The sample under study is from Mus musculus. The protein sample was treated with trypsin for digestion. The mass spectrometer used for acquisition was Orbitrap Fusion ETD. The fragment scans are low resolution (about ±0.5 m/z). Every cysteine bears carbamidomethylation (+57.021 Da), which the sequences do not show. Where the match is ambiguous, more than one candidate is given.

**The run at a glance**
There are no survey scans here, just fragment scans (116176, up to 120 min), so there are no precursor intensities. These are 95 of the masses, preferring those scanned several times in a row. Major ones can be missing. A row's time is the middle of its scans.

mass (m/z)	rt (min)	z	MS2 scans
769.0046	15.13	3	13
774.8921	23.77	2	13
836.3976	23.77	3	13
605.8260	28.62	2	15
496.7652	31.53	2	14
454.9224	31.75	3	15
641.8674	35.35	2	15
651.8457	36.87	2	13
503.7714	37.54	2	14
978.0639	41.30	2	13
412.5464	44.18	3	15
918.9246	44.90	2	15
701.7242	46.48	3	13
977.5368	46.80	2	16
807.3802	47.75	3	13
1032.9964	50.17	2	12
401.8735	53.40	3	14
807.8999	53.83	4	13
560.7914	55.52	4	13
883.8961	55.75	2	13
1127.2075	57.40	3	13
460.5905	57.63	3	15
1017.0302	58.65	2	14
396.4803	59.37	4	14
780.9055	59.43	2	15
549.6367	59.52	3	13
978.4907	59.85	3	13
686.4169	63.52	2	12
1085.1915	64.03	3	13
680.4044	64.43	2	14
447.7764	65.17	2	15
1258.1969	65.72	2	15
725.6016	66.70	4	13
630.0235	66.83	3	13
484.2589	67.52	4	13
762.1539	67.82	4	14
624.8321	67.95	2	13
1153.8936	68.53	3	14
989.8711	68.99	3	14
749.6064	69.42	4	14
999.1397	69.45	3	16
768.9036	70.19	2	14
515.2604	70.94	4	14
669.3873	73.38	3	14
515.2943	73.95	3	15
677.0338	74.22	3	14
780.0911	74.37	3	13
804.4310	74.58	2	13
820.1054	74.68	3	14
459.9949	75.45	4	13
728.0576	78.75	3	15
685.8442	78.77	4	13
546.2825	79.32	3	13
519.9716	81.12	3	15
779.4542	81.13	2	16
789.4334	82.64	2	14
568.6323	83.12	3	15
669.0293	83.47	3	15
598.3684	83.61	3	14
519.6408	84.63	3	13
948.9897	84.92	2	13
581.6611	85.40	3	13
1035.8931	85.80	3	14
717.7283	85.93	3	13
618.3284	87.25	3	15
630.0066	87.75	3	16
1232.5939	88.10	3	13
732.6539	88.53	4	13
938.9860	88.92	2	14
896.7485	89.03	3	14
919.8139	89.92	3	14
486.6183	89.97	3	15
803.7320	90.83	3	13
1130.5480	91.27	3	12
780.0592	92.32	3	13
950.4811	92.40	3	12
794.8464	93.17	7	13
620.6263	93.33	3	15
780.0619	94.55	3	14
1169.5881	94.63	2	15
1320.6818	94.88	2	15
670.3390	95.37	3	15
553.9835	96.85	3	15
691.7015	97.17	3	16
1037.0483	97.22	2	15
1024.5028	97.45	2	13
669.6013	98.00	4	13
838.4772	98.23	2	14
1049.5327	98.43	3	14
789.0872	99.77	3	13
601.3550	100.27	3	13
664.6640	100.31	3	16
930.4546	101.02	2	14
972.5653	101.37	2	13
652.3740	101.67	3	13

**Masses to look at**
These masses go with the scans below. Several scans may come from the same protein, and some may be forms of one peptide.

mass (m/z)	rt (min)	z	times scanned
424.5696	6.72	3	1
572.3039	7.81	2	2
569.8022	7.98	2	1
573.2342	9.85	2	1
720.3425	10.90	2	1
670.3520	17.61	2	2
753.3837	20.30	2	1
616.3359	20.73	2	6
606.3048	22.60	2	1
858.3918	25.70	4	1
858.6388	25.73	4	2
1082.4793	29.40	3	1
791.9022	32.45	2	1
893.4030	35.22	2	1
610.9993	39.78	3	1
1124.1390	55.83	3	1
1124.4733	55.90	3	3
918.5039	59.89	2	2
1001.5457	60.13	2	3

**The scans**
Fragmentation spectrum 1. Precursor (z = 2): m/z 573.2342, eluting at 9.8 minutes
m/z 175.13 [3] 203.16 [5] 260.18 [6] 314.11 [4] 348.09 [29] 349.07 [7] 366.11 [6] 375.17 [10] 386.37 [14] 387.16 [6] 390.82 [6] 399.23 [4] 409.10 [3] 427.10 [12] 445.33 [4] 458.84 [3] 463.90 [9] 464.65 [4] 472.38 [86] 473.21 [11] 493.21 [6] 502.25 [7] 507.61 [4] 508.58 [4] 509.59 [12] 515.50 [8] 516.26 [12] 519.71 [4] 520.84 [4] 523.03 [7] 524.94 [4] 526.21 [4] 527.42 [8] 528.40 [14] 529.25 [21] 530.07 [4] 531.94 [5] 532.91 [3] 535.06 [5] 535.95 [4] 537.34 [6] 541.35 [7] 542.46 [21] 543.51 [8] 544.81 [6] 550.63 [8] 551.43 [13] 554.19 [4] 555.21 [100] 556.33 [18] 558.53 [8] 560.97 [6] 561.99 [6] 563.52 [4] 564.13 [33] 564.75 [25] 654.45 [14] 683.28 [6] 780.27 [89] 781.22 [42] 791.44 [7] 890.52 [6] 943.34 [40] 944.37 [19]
Fragment ions: y5 = 683.28 | y6 +P = 780.27 | y7 +Y = 943.34 | y7++ = 472.38 | b2 +TT = 203.16 | b3 +Y = 366.11 | b3-H2O = 348.09 | b4-H2O = 445.33 | a2 = 175.13 | prec-H2O++ = 564.13 | y6 iso1 = 781.22 | y7 iso1 = 944.37
Best hit: TTYPCSCEK, medium, 70%

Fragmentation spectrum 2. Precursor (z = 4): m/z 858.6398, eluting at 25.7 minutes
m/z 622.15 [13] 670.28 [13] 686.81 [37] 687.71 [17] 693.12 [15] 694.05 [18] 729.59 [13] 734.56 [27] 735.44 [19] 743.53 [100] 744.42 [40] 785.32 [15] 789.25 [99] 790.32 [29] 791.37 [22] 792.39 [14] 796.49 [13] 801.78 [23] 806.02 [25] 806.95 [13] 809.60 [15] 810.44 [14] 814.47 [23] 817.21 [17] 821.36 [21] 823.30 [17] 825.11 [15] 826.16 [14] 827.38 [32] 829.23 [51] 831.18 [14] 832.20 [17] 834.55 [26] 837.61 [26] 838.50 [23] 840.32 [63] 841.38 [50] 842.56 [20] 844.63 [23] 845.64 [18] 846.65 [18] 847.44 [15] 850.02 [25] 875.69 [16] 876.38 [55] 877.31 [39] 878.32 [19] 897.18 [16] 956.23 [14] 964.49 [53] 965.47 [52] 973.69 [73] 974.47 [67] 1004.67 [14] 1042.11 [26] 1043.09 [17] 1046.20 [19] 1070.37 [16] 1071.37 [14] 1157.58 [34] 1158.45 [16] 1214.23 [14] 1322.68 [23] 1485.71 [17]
Fragment ions: y7 = 789.25 | y8 +S = 876.38 | y18++ = 973.69 | b7 = 670.28 | b8 +D = 785.32 | b13++ = 686.81 | b14 +L = 1485.71 | b14++ = 743.53 | b16++ +PA = 827.38 | b20++ = 1042.11 | b23++ +TEN = 1214.23 | y7 iso1 = 790.32 | y8 iso1 = 877.31
Best hit: GKQADVADQQTTELPAENGETENQSPASEEEK selected as M+1, low, 60%; GKQADVADQQTTELPAEN[Deamidated]GETENQSPASEEEK, very low, 20%

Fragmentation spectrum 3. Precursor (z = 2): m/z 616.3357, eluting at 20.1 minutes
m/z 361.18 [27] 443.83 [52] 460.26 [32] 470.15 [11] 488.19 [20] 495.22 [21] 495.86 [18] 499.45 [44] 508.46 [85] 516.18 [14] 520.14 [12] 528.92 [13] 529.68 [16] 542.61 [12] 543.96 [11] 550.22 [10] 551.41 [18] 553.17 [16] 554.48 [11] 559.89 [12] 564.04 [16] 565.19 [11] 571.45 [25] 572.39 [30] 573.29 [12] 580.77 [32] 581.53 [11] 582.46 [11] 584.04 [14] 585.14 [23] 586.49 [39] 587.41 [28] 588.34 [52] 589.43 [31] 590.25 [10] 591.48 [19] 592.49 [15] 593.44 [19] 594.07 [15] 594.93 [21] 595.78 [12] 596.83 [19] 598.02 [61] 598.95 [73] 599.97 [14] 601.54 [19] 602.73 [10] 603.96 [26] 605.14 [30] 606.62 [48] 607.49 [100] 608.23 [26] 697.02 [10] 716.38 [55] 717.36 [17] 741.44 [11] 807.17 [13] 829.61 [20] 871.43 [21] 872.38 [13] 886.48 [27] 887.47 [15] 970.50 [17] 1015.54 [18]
Fragment ions: y3 +VSR = 361.18 | y4 +V = 460.26 | y5 +K = 588.34 | y6 +Q = 716.38 | y7 +L = 829.61 | y8 +G = 886.48 | y8++ = 443.83 | y9 +E = 1015.54 | y9++ = 508.46 | b5 = 516.18 | b8 +QKV = 871.43 | b9 +V = 970.50 | prec-H2O++ = 607.49 | y6 iso1 = 717.36 | b8 iso1 = 872.38 | y8 iso1 = 887.47
Best hit: SEEGLQKVVSR, high, 99%

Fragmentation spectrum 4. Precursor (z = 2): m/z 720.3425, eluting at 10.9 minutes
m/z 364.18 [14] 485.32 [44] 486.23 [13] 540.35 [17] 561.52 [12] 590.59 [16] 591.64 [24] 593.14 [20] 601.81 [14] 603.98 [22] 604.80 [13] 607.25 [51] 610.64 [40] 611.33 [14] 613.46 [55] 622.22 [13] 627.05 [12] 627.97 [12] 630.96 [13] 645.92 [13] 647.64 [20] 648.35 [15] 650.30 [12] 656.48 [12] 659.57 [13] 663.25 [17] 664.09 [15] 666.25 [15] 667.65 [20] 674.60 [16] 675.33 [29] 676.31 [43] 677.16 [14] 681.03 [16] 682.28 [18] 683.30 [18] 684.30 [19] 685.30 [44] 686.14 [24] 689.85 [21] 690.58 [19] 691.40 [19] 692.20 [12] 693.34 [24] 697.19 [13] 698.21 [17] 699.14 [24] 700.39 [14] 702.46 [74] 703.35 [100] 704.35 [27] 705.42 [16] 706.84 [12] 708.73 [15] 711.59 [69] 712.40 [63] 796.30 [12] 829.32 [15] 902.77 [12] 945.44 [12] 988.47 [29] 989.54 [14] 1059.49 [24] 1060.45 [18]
Fragment ions: y5 = 485.32 | y6 +K = 613.46 | y9 +SCQ = 988.47 | y10 +A = 1059.49 | y11++ +C = 610.64 | b6 = 699.14 | prec-H2O++ = 711.59 | y5 iso1 = 486.23 | y9 iso1 = 989.54 | y10 iso1 = 1060.45
Best hit: GYCASCQKPIAGK, high, 99%

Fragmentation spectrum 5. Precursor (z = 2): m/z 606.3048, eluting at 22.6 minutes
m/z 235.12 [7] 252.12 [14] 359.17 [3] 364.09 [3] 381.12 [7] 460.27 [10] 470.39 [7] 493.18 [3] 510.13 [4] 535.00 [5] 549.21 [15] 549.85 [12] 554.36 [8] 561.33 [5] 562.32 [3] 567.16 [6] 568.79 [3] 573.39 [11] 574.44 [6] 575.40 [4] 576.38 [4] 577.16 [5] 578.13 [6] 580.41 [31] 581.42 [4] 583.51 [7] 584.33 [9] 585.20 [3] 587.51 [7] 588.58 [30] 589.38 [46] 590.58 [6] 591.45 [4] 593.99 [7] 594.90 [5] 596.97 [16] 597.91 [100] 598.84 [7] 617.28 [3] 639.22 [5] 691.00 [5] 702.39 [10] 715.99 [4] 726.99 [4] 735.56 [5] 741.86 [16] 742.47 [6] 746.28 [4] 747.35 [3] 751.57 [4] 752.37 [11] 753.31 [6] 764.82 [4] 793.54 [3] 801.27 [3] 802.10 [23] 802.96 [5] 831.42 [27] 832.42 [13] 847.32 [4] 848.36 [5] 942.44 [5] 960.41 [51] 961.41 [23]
Fragment ions: y3 +ALR = 359.17 | y4 +T = 460.27 | y5 +I = 573.39 | y6 +E = 702.39 | y7 +E = 831.42 | y8 +E = 960.41 | y9++ +H = 549.21 | b2 +NH = 252.12 | b3 +E = 381.12 | b4 +E = 510.13 | b5 +E = 639.22 | b6 +I = 752.37 | y8-H2O = 942.44 | b2-NH3 = 235.12 | b3-NH3 = 364.09 | b4-NH3 = 493.18 | y5 iso1 = 574.44 | b6 iso1 = 753.31 | y7 iso1 = 832.42 | y8 iso1 = 961.41
Best hit: NHEEEITALR, high, 99%

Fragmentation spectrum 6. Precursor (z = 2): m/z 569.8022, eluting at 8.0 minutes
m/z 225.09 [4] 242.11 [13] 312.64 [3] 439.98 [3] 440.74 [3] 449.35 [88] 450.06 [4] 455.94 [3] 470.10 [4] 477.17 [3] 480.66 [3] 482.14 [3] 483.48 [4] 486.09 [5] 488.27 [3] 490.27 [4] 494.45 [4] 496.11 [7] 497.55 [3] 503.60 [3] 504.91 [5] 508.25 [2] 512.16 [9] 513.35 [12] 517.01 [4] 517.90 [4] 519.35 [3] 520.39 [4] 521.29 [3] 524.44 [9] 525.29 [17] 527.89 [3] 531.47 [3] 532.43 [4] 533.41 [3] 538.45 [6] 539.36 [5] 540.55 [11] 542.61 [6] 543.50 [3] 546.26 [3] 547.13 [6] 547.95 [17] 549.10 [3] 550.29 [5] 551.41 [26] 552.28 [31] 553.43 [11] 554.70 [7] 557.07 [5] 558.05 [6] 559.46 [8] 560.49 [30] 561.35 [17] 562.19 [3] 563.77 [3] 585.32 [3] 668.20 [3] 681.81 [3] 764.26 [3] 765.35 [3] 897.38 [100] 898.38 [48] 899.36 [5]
Fragment ions: y4 = 486.09 | y5 +V = 585.32 | y8 +PSQ = 897.38 | y8++ = 449.35 | y9++ +Q = 513.35 | b2 +LQ = 242.11 | b2-NH3 = 225.09 | prec-H2O++ = 560.49 | y8 iso1 = 898.38
Best hit: LQPSQVHSSR, fairly high, 90%

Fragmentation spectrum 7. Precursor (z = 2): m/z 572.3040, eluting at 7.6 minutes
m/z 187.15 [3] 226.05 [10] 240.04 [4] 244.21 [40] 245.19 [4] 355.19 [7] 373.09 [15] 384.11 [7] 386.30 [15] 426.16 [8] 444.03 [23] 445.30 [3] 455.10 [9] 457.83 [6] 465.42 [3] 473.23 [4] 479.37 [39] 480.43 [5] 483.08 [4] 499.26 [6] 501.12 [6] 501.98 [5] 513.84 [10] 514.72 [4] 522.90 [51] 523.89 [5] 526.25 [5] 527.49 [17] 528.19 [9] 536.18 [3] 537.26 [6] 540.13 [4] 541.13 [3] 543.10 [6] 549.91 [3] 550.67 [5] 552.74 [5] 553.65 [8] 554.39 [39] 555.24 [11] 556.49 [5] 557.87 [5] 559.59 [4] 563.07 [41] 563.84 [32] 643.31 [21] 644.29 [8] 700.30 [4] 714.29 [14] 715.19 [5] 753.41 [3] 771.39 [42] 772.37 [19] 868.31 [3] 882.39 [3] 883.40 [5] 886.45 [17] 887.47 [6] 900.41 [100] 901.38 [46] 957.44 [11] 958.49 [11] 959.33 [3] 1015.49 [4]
Fragment ions: y2 +PK = 244.21 | y6 = 643.31 | y7 +A = 714.29 | y8 +G = 771.39 | y9 +D = 886.45 | y10 +A = 957.44 | y10++ = 479.37 | y11++ +S = 522.90 | b2 +VS = 187.15 | b6 = 501.12 | b8 +AK = 700.30 | b10 +AE = 900.41 | y2-H2O = 226.05 | y4-H2O = 426.16 | y9-H2O = 868.31 | y11-H2O++ = 513.84 | b3-H2O = 240.04 | b6-H2O = 483.08 | b10-H2O = 882.39 | b10-NH3 = 883.40 | a6 = 473.23 | b4 or y3 = 373.09 | y8++ or b9++ = 386.30 | y9++ or y4 = 444.03 | prec-H2O++ = 563.07 | y6 iso1 = 644.29 | y7 iso1 = 715.19 | y8 iso1 = 772.37 | y9 iso1 = 887.47 | b10 iso1 = 901.38
Best hit: VSADGAAKAEPK, high, 99%

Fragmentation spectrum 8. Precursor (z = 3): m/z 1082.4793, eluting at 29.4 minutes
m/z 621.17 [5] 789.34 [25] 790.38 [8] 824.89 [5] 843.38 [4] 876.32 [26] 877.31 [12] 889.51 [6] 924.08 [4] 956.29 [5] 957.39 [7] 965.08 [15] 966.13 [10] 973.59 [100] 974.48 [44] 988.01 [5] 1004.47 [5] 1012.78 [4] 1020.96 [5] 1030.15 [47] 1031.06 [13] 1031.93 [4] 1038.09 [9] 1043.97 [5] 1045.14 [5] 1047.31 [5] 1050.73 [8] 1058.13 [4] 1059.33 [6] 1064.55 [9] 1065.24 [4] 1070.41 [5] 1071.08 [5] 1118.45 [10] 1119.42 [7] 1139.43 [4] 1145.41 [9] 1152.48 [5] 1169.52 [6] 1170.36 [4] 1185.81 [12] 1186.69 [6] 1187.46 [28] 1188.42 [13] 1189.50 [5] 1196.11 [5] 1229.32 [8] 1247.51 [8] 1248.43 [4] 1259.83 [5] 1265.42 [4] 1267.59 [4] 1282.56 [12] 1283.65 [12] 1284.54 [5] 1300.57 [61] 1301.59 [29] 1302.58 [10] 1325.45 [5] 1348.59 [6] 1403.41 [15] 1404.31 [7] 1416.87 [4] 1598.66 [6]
Fragment ions: y5 = 621.17 | y7 +PA = 789.34 | y8 +S = 876.32 | y9 +Q = 1004.47 | y10 +N = 1118.45 | y11 +E = 1247.51 | y12 +T = 1348.59 | y15++ +NGE = 824.89 | y16++ +E = 889.51 | y18++ +PA = 973.59 | y19++ +L = 1030.15 | y21++ +TE = 1145.41 | b9 = 957.39 | b11 +TE = 1187.46 | b12 +L = 1300.57 | b20++ = 1064.55 | b22++ +NQ = 1185.81 | y19-H2O++ = 1020.96 | b11-H2O = 1169.52 | b12-H2O = 1282.56 | y7 iso1 = 790.38 | y8 iso1 = 877.31 | y10 iso1 = 1119.42 | b11 iso1 = 1188.42 | y11 iso1 = 1248.43 | b12-H2O iso1 = 1283.65 | b12 iso1 = 1301.59
Best hit: QADVADQQTTELPAENGETENQSPASEEEK, high, 99%

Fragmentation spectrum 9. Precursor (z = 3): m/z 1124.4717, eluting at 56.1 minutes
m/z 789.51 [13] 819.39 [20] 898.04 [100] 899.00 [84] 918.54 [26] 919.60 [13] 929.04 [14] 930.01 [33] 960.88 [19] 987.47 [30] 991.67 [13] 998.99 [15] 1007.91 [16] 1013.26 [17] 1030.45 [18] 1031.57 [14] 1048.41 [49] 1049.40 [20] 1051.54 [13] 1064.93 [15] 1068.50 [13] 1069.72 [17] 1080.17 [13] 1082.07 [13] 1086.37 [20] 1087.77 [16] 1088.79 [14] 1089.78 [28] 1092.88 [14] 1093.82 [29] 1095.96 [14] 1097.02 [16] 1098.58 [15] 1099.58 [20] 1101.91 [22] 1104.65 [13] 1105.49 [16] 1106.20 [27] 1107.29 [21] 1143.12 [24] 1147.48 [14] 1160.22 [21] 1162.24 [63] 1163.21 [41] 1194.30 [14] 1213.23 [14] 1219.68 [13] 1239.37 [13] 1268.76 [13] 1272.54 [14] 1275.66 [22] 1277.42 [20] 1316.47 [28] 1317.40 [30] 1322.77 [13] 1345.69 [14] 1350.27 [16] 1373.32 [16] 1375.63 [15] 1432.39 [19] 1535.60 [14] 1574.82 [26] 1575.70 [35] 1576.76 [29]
Fragment ions: y7 = 819.39 | y9 +PA = 987.47 | y10 +C = 1147.48 | y16++ = 918.54 | y20++ = 1162.24 | b13 = 1535.60 | b9-H2O = 1030.45 | b9 or y18++ = 1048.41 | b9-H2O iso1 = 1031.57
Best hit: VCELDESNTPMCVCQDPTSCPAPIGEFEK selected as M+1, low, 45%; VCELDESNTPMCVCQ[Deamidated]DPTSCPAPIGEFEK, very low, 10%

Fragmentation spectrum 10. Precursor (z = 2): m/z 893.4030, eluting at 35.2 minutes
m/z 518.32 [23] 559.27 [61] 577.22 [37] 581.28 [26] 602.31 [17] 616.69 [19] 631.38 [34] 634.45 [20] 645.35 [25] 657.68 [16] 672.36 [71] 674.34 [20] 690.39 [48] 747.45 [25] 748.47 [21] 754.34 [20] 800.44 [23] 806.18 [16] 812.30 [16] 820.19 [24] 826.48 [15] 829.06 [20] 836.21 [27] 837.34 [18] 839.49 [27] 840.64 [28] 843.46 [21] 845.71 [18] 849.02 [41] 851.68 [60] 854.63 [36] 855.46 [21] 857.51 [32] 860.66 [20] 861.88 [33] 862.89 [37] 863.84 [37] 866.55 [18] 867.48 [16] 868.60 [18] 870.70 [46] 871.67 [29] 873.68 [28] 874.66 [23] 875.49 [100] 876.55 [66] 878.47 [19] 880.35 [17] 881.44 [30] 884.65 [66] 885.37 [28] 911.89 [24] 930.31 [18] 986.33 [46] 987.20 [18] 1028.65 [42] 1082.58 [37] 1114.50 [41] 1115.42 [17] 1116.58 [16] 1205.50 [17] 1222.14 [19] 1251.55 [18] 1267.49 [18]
Fragment ions: y5 = 581.28 | y7 +EE = 839.49 | y8 +F = 986.33 | y9 +K = 1114.50 | y10 +H = 1251.55 | b5 = 672.36 | b6 +K = 800.44 | b9 +FEE = 1205.50 | b4-NH3 = 518.32 | prec-H2O++ = 884.65 | y8 iso1 = 987.20 | y9 iso1 = 1115.42
Best hit: CLFNHKFEESMSEK, fairly high, 90%

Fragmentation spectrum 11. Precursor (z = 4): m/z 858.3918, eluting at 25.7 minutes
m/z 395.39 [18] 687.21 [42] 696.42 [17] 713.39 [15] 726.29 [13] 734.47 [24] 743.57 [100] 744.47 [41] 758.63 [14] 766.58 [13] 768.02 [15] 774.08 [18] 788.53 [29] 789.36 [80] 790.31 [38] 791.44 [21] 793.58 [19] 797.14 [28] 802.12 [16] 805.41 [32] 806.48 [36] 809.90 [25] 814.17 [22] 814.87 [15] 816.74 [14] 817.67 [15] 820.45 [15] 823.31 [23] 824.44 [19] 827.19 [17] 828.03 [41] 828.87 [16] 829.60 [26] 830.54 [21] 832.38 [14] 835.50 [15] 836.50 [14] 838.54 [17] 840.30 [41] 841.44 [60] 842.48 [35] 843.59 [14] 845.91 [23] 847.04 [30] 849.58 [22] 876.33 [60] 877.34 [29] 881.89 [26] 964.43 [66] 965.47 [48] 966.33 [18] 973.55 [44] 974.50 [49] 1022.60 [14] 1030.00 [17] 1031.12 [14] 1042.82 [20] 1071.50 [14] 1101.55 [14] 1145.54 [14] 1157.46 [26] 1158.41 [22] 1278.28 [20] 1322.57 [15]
Relative to scan 8, the neutral mass is about 185.12 Da heavier. The peaks in common include that scan's y7, y8, y18++ and y19++. Moved by the same mass, divided by the ion's charge: scan 8's b20++ to 1157.46 (b22++ here), b22++ to 1278.28 (b24++ here).
Fragment ions: y7 = 789.36 | y7++ = 395.39 | y8 +S = 876.33 | y14++ = 768.02 | y18++ = 973.55 | y19++ +L = 1030.00 | b13++ = 687.21 | b14++ +L = 743.57 | b22++ = 1157.46 | b24++ +NQ = 1278.28 | y10-NH3 = 1101.55 | y7 iso1 = 790.31 | y8 iso1 = 877.34
Best hit: GKQADVADQQTTELPAENGETENQSPASEEEK, fairly high, 90%

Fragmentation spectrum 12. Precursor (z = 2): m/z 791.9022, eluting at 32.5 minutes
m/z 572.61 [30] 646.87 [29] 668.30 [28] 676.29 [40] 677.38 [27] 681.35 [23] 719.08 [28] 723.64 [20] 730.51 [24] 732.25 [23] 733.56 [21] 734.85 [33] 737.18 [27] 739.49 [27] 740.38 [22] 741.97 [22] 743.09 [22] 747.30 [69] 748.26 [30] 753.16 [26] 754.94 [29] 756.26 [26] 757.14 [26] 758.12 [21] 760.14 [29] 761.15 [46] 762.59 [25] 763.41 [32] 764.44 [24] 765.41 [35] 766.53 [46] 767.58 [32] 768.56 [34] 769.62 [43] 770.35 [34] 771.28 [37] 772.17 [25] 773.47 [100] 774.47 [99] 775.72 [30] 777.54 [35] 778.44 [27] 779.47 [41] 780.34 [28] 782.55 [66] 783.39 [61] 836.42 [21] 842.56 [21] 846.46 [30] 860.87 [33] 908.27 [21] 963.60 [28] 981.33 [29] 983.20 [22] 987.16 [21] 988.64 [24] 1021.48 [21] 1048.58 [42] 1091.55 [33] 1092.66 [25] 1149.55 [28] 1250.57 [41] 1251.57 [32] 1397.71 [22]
Fragment ions: y6 = 676.29 | y7 +A = 747.30 | y8 +V = 846.46 | y10 +SD = 1048.58 | y11 +T = 1149.55 | y12 +T = 1250.57 | y13 +F = 1397.71 | y14++ +K = 763.41 | b7 = 737.18 | b8 +V = 836.42 | b11 +AAI = 1091.55 | prec-H2O++ = 782.55 | y7 iso1 = 748.26 | b11 iso1 = 1092.66 | y12 iso1 = 1251.57
Best hit: GKFTTSDVAAIETDK, high, 99%

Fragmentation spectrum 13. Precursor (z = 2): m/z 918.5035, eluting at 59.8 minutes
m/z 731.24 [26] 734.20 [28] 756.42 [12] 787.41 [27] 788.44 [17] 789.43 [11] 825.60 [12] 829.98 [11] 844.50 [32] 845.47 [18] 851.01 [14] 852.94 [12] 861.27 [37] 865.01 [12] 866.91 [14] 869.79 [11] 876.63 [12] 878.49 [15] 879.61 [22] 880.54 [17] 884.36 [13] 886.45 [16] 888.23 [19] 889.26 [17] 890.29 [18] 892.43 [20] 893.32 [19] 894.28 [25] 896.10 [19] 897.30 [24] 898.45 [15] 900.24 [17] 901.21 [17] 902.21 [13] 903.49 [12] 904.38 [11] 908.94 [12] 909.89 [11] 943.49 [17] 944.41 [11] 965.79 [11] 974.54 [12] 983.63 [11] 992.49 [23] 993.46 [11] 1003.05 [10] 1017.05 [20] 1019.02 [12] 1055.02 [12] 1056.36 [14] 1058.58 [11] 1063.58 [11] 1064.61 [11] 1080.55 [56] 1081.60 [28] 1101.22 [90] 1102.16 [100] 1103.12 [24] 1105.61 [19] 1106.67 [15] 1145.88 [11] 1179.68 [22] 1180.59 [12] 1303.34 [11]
Fragment ions: y7 = 844.50 | y8 +V = 943.49 | y9 +H = 1080.55 | y10 +V = 1179.68 | y14++ = 825.60 | y15++ +A = 861.27 | b7 = 756.42 | b9 +HV = 992.49 | b10 +L = 1105.61 | y9-NH3 = 1063.58 | y7 iso1 = 845.47 | y8 iso1 = 944.41 | b9 iso1 = 993.46 | y9 iso1 = 1081.60 | b10 iso1 = 1106.67 | y10 iso1 = 1180.59
Best hit: DALTQQVHVLSLDQIR, fairly high, 90%

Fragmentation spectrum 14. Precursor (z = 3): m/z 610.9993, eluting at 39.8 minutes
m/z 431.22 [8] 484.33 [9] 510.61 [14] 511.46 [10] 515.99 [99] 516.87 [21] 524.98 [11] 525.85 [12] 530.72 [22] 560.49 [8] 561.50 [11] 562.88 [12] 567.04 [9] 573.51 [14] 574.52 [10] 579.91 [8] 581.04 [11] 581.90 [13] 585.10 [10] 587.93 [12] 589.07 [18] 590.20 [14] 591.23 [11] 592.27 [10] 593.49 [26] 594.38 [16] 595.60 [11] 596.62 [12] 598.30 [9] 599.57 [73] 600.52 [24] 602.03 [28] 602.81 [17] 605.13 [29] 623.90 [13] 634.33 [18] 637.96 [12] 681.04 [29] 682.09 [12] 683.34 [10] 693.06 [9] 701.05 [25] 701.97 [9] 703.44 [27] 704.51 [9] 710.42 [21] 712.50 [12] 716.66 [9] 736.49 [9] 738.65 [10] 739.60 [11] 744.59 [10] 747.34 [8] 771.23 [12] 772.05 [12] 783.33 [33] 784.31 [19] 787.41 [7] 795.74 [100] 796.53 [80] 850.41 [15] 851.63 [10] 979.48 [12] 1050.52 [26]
Fragment ions: y4 = 484.33 | y5 +N = 598.30 | y8++ +YRL = 515.99 | y9++ +D = 573.51 | y10++ +T = 623.90 | y11++ +N = 681.04 | y13++ +TQ = 795.74 | b9++ = 560.49 | y13-NH3++ = 787.41 | b7-H2O = 783.33 | b7-H2O iso1 = 784.31
Best hit: QITQNTDYRLNPVLR, high, 99%

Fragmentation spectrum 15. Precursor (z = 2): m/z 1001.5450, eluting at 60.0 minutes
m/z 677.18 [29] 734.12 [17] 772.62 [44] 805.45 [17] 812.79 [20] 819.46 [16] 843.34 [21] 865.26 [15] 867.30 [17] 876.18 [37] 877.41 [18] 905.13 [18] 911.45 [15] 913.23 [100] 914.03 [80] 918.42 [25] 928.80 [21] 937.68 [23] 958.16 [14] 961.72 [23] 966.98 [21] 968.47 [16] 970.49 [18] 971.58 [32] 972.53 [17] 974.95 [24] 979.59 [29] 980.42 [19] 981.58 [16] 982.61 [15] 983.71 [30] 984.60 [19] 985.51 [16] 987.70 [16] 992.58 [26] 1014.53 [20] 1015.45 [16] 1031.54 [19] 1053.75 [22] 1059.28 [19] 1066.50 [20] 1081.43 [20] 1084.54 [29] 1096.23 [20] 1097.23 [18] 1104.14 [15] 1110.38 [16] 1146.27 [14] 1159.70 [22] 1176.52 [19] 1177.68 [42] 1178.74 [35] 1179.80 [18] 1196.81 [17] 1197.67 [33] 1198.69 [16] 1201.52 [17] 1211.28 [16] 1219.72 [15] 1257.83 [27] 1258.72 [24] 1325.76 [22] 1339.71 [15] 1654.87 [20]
Fragment ions: y6 = 677.18 | y8 +GA = 805.45 | y9 +L = 918.42 | y10 +I = 1031.54 | y11 +K = 1159.70 | y14++ +LRD = 772.62 | b7 = 843.34 | b8 +K = 971.58 | b9 +I = 1084.54 | b10 +L = 1197.67 | b12 +GA = 1325.76 | b15 +TID = 1654.87 | y10-NH3 = 1014.53 | b9-H2O = 1066.50 | prec-H2O++ = 992.58 | b8 iso1 = 972.53 | y10-NH3 iso1 = 1015.45 | b10 iso1 = 1198.69
Best hit: TIEDLRDKILGATIDNSK, fairly high, 90%

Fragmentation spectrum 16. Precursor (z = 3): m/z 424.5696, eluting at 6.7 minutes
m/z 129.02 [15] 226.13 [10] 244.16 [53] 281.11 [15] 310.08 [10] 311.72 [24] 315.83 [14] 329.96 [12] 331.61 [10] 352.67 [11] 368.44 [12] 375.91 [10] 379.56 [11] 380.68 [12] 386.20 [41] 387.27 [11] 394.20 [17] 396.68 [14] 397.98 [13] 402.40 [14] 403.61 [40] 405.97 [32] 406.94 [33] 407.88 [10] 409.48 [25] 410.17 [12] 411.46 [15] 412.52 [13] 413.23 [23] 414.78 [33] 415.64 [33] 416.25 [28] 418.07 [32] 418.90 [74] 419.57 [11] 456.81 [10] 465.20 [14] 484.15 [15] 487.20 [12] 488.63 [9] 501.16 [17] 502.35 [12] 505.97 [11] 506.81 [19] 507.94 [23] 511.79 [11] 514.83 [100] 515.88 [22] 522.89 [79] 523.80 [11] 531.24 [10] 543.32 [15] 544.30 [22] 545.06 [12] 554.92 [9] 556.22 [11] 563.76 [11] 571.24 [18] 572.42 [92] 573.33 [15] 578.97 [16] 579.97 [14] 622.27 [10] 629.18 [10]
Against scan 7, the neutral mass is about 128.09 Da heavier. Shared peaks include that scan's y2 and y11++. Moved by the same mass: scan 7's b6 to 629.18 (b7 here).
Fragment ions: y2 +PK = 244.16 | y11++ = 522.89 | b5 = 501.16 | b7 +GA = 629.18 | b9++ +AK = 414.78 | b11++ +AE = 514.83 | b4 or y8++ = 386.20 | y5 or y12++ = 572.42 | prec-H2O+++ = 418.90
Best hit: KVSADGAAKAEPK, high, 99%

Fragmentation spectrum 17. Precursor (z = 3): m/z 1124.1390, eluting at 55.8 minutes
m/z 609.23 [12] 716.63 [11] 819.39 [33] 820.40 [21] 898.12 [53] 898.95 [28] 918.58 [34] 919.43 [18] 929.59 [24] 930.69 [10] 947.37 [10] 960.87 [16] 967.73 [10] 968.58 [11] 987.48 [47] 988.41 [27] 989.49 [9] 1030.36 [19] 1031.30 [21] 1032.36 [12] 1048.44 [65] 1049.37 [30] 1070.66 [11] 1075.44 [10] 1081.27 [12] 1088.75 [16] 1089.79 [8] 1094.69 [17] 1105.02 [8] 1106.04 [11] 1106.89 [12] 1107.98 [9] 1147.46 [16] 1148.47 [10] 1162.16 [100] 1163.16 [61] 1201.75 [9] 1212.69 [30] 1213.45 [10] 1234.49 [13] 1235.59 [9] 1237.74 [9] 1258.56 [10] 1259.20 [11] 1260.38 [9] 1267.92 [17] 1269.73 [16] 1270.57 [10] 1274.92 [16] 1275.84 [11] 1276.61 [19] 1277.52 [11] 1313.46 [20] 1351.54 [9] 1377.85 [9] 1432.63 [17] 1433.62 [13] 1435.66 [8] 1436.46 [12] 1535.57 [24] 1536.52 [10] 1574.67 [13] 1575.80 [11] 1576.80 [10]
Fragment ions: y5 = 609.23 | y7 +PI = 819.39 | y9 +PA = 987.48 | y10 +C = 1147.46 | y11 +S = 1234.49 | y13 +PT = 1432.63 | y16++ +CQD = 918.58 | y20++ = 1162.16 | y21++ +T = 1212.69 | y22++ +N = 1269.73 | y24++ +ES = 1377.85 | b8 = 947.37 | b9 +T = 1048.44 | b12 +PMC = 1436.46 | b13 +V = 1535.57 | b9-H2O = 1030.36 | b16-H2O++ = 960.87 | b22++ or b11 = 1276.61 | y7 iso1 = 820.40 | y9 iso1 = 988.41 | b9 iso1 = 1049.37 | y10 iso1 = 1148.47 | y11 iso1 = 1235.59 | y13 iso1 = 1433.62 | b13 iso1 = 1536.52
Best hit: VCELDESNTPMCVCQDPTSCPAPIGEFEK, high, 99%

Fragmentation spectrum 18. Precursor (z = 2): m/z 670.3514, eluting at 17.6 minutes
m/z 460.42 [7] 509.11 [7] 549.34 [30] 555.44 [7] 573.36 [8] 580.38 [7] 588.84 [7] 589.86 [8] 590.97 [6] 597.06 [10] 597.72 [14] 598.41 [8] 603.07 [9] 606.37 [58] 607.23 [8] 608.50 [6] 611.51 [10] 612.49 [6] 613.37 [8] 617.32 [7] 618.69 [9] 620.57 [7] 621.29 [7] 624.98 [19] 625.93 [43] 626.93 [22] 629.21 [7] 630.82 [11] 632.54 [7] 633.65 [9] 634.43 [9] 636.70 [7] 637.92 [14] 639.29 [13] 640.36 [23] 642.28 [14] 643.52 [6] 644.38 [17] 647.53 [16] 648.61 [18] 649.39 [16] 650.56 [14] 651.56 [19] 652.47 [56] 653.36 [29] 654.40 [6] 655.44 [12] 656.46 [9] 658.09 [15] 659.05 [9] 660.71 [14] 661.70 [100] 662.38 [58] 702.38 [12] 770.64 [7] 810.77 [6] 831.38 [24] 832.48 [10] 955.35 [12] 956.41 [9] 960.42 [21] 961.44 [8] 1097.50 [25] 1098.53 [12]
Relative to scan 5, this peptide measures about 128.09 Da heavier. Recurring here: that scan's y4, y5, y6, y7, y8 and y9++. Shifted by that mass: that scan's b3 to 509.11 (b4 here).
Fragment ions: y4 = 460.42 | y5 +I = 573.36 | y6 +E = 702.38 | y7 +E = 831.38 | y8 +E = 960.42 | y9 +H = 1097.50 | y9++ = 549.34 | y10++ +N = 606.37 | b4 = 509.11 | y5-H2O = 555.44 | b5-NH3 = 621.29 | prec-H2O++ = 661.70 | y7 iso1 = 832.48 | y8 iso1 = 961.44 | y9 iso1 = 1098.53
Best hit: KNHEEEITALR, high, 98%

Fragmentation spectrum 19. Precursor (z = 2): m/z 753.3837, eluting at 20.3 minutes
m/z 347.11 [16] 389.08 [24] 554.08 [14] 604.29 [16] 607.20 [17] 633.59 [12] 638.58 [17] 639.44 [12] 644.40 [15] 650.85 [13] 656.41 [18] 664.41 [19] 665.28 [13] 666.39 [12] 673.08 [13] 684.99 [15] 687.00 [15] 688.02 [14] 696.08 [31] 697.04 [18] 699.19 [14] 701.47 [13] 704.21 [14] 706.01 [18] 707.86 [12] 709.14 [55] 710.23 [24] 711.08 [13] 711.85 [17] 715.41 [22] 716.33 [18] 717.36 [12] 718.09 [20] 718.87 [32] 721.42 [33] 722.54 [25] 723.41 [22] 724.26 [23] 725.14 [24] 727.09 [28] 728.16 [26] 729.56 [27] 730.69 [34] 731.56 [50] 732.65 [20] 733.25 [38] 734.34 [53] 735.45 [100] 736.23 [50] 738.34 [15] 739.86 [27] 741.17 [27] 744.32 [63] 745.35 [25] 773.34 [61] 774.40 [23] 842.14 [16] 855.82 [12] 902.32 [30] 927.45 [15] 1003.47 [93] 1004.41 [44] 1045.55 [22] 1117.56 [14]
Fragment ions: y3 +LTR = 389.08 | y7 = 773.34 | y8 +E = 902.32 | y9 +T = 1003.47 | b6 = 604.29 | b7 +E = 733.25 | b11 = 1117.56 | a4 = 347.11 | prec-H2O++ = 744.32 | y7 iso1 = 774.40 | y9 iso1 = 1004.41
Best hit: GGPYKTEPATDLTR, high, 99%

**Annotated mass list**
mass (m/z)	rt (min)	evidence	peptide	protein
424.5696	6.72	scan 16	KVSADGAAKAEPK	Hmgn1
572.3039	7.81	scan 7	VSADGAAKAEPK	Hmgn1
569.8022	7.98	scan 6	LQPSQVHSSR	Spry2
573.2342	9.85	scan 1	TTYPCSCEK (uncertain)	Cd82, if the peptide is right
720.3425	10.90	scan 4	GYCASCQKPIAGK	Lpxn
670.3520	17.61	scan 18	KNHEEEITALR	Krt19 (or a close relative)
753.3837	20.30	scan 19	GGPYKTEPATDLTR	Lss
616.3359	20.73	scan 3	SEEGLQKVVSR	Hsd11b1
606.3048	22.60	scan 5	NHEEEITALR	Krt19 (or a close relative)
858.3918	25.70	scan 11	GKQADVADQQTTELPAENGETENQSPASEEEK	Hmgn1
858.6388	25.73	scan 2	GKQADVADQQTTELPAENGETENQSPASEEEK selected as M+1 (uncertain)	Hmgn1, if the peptide is right
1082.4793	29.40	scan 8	QADVADQQTTELPAENGETENQSPASEEEK	Hmgn1
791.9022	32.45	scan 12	GKFTTSDVAAIETDK	Hk1
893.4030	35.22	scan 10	CLFNHKFEESMSEK	Glg1
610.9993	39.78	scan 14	QITQNTDYRLNPVLR	Glg1
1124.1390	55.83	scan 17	VCELDESNTPMCVCQDPTSCPAPIGEFEK	Sparc
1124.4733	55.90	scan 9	VCELDESNTPMCVCQDPTSCPAPIGEFEK selected as M+1 (only a guess)	Sparc, if the peptide is right
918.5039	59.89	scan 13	DALTQQVHVLSLDQIR	Spry2
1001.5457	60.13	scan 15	TIEDLRDKILGATIDNSK	Krt19 (or a close relative)

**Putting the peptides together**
- Scans 5, 15 and 18: 3 peptides of Keratin, type I cytoskeletal 19 (Krt19, P19001). These scans cover residues 136-153 and 219-229 of its 403 residues.
- Scans 6 and 13: 2 peptides of Protein sprouty homolog 2 (Spry2, Q9QXV8). These scans cover residues 32-47 and 94-103 of its 315 residues.
- Scans 7, 8, 11 and 16: 4 peptides of Non-histone chromosomal protein HMG-14 (Hmgn1, P18608). These scans cover residues 5-17 and 60-91 of its 96 residues. Scan 2 may belong here too.
- Scans 10 and 14: 2 peptides of Golgi apparatus protein 1 (Glg1, Q61543). These scans cover residues 333-346 and 921-935 of its 1175 residues.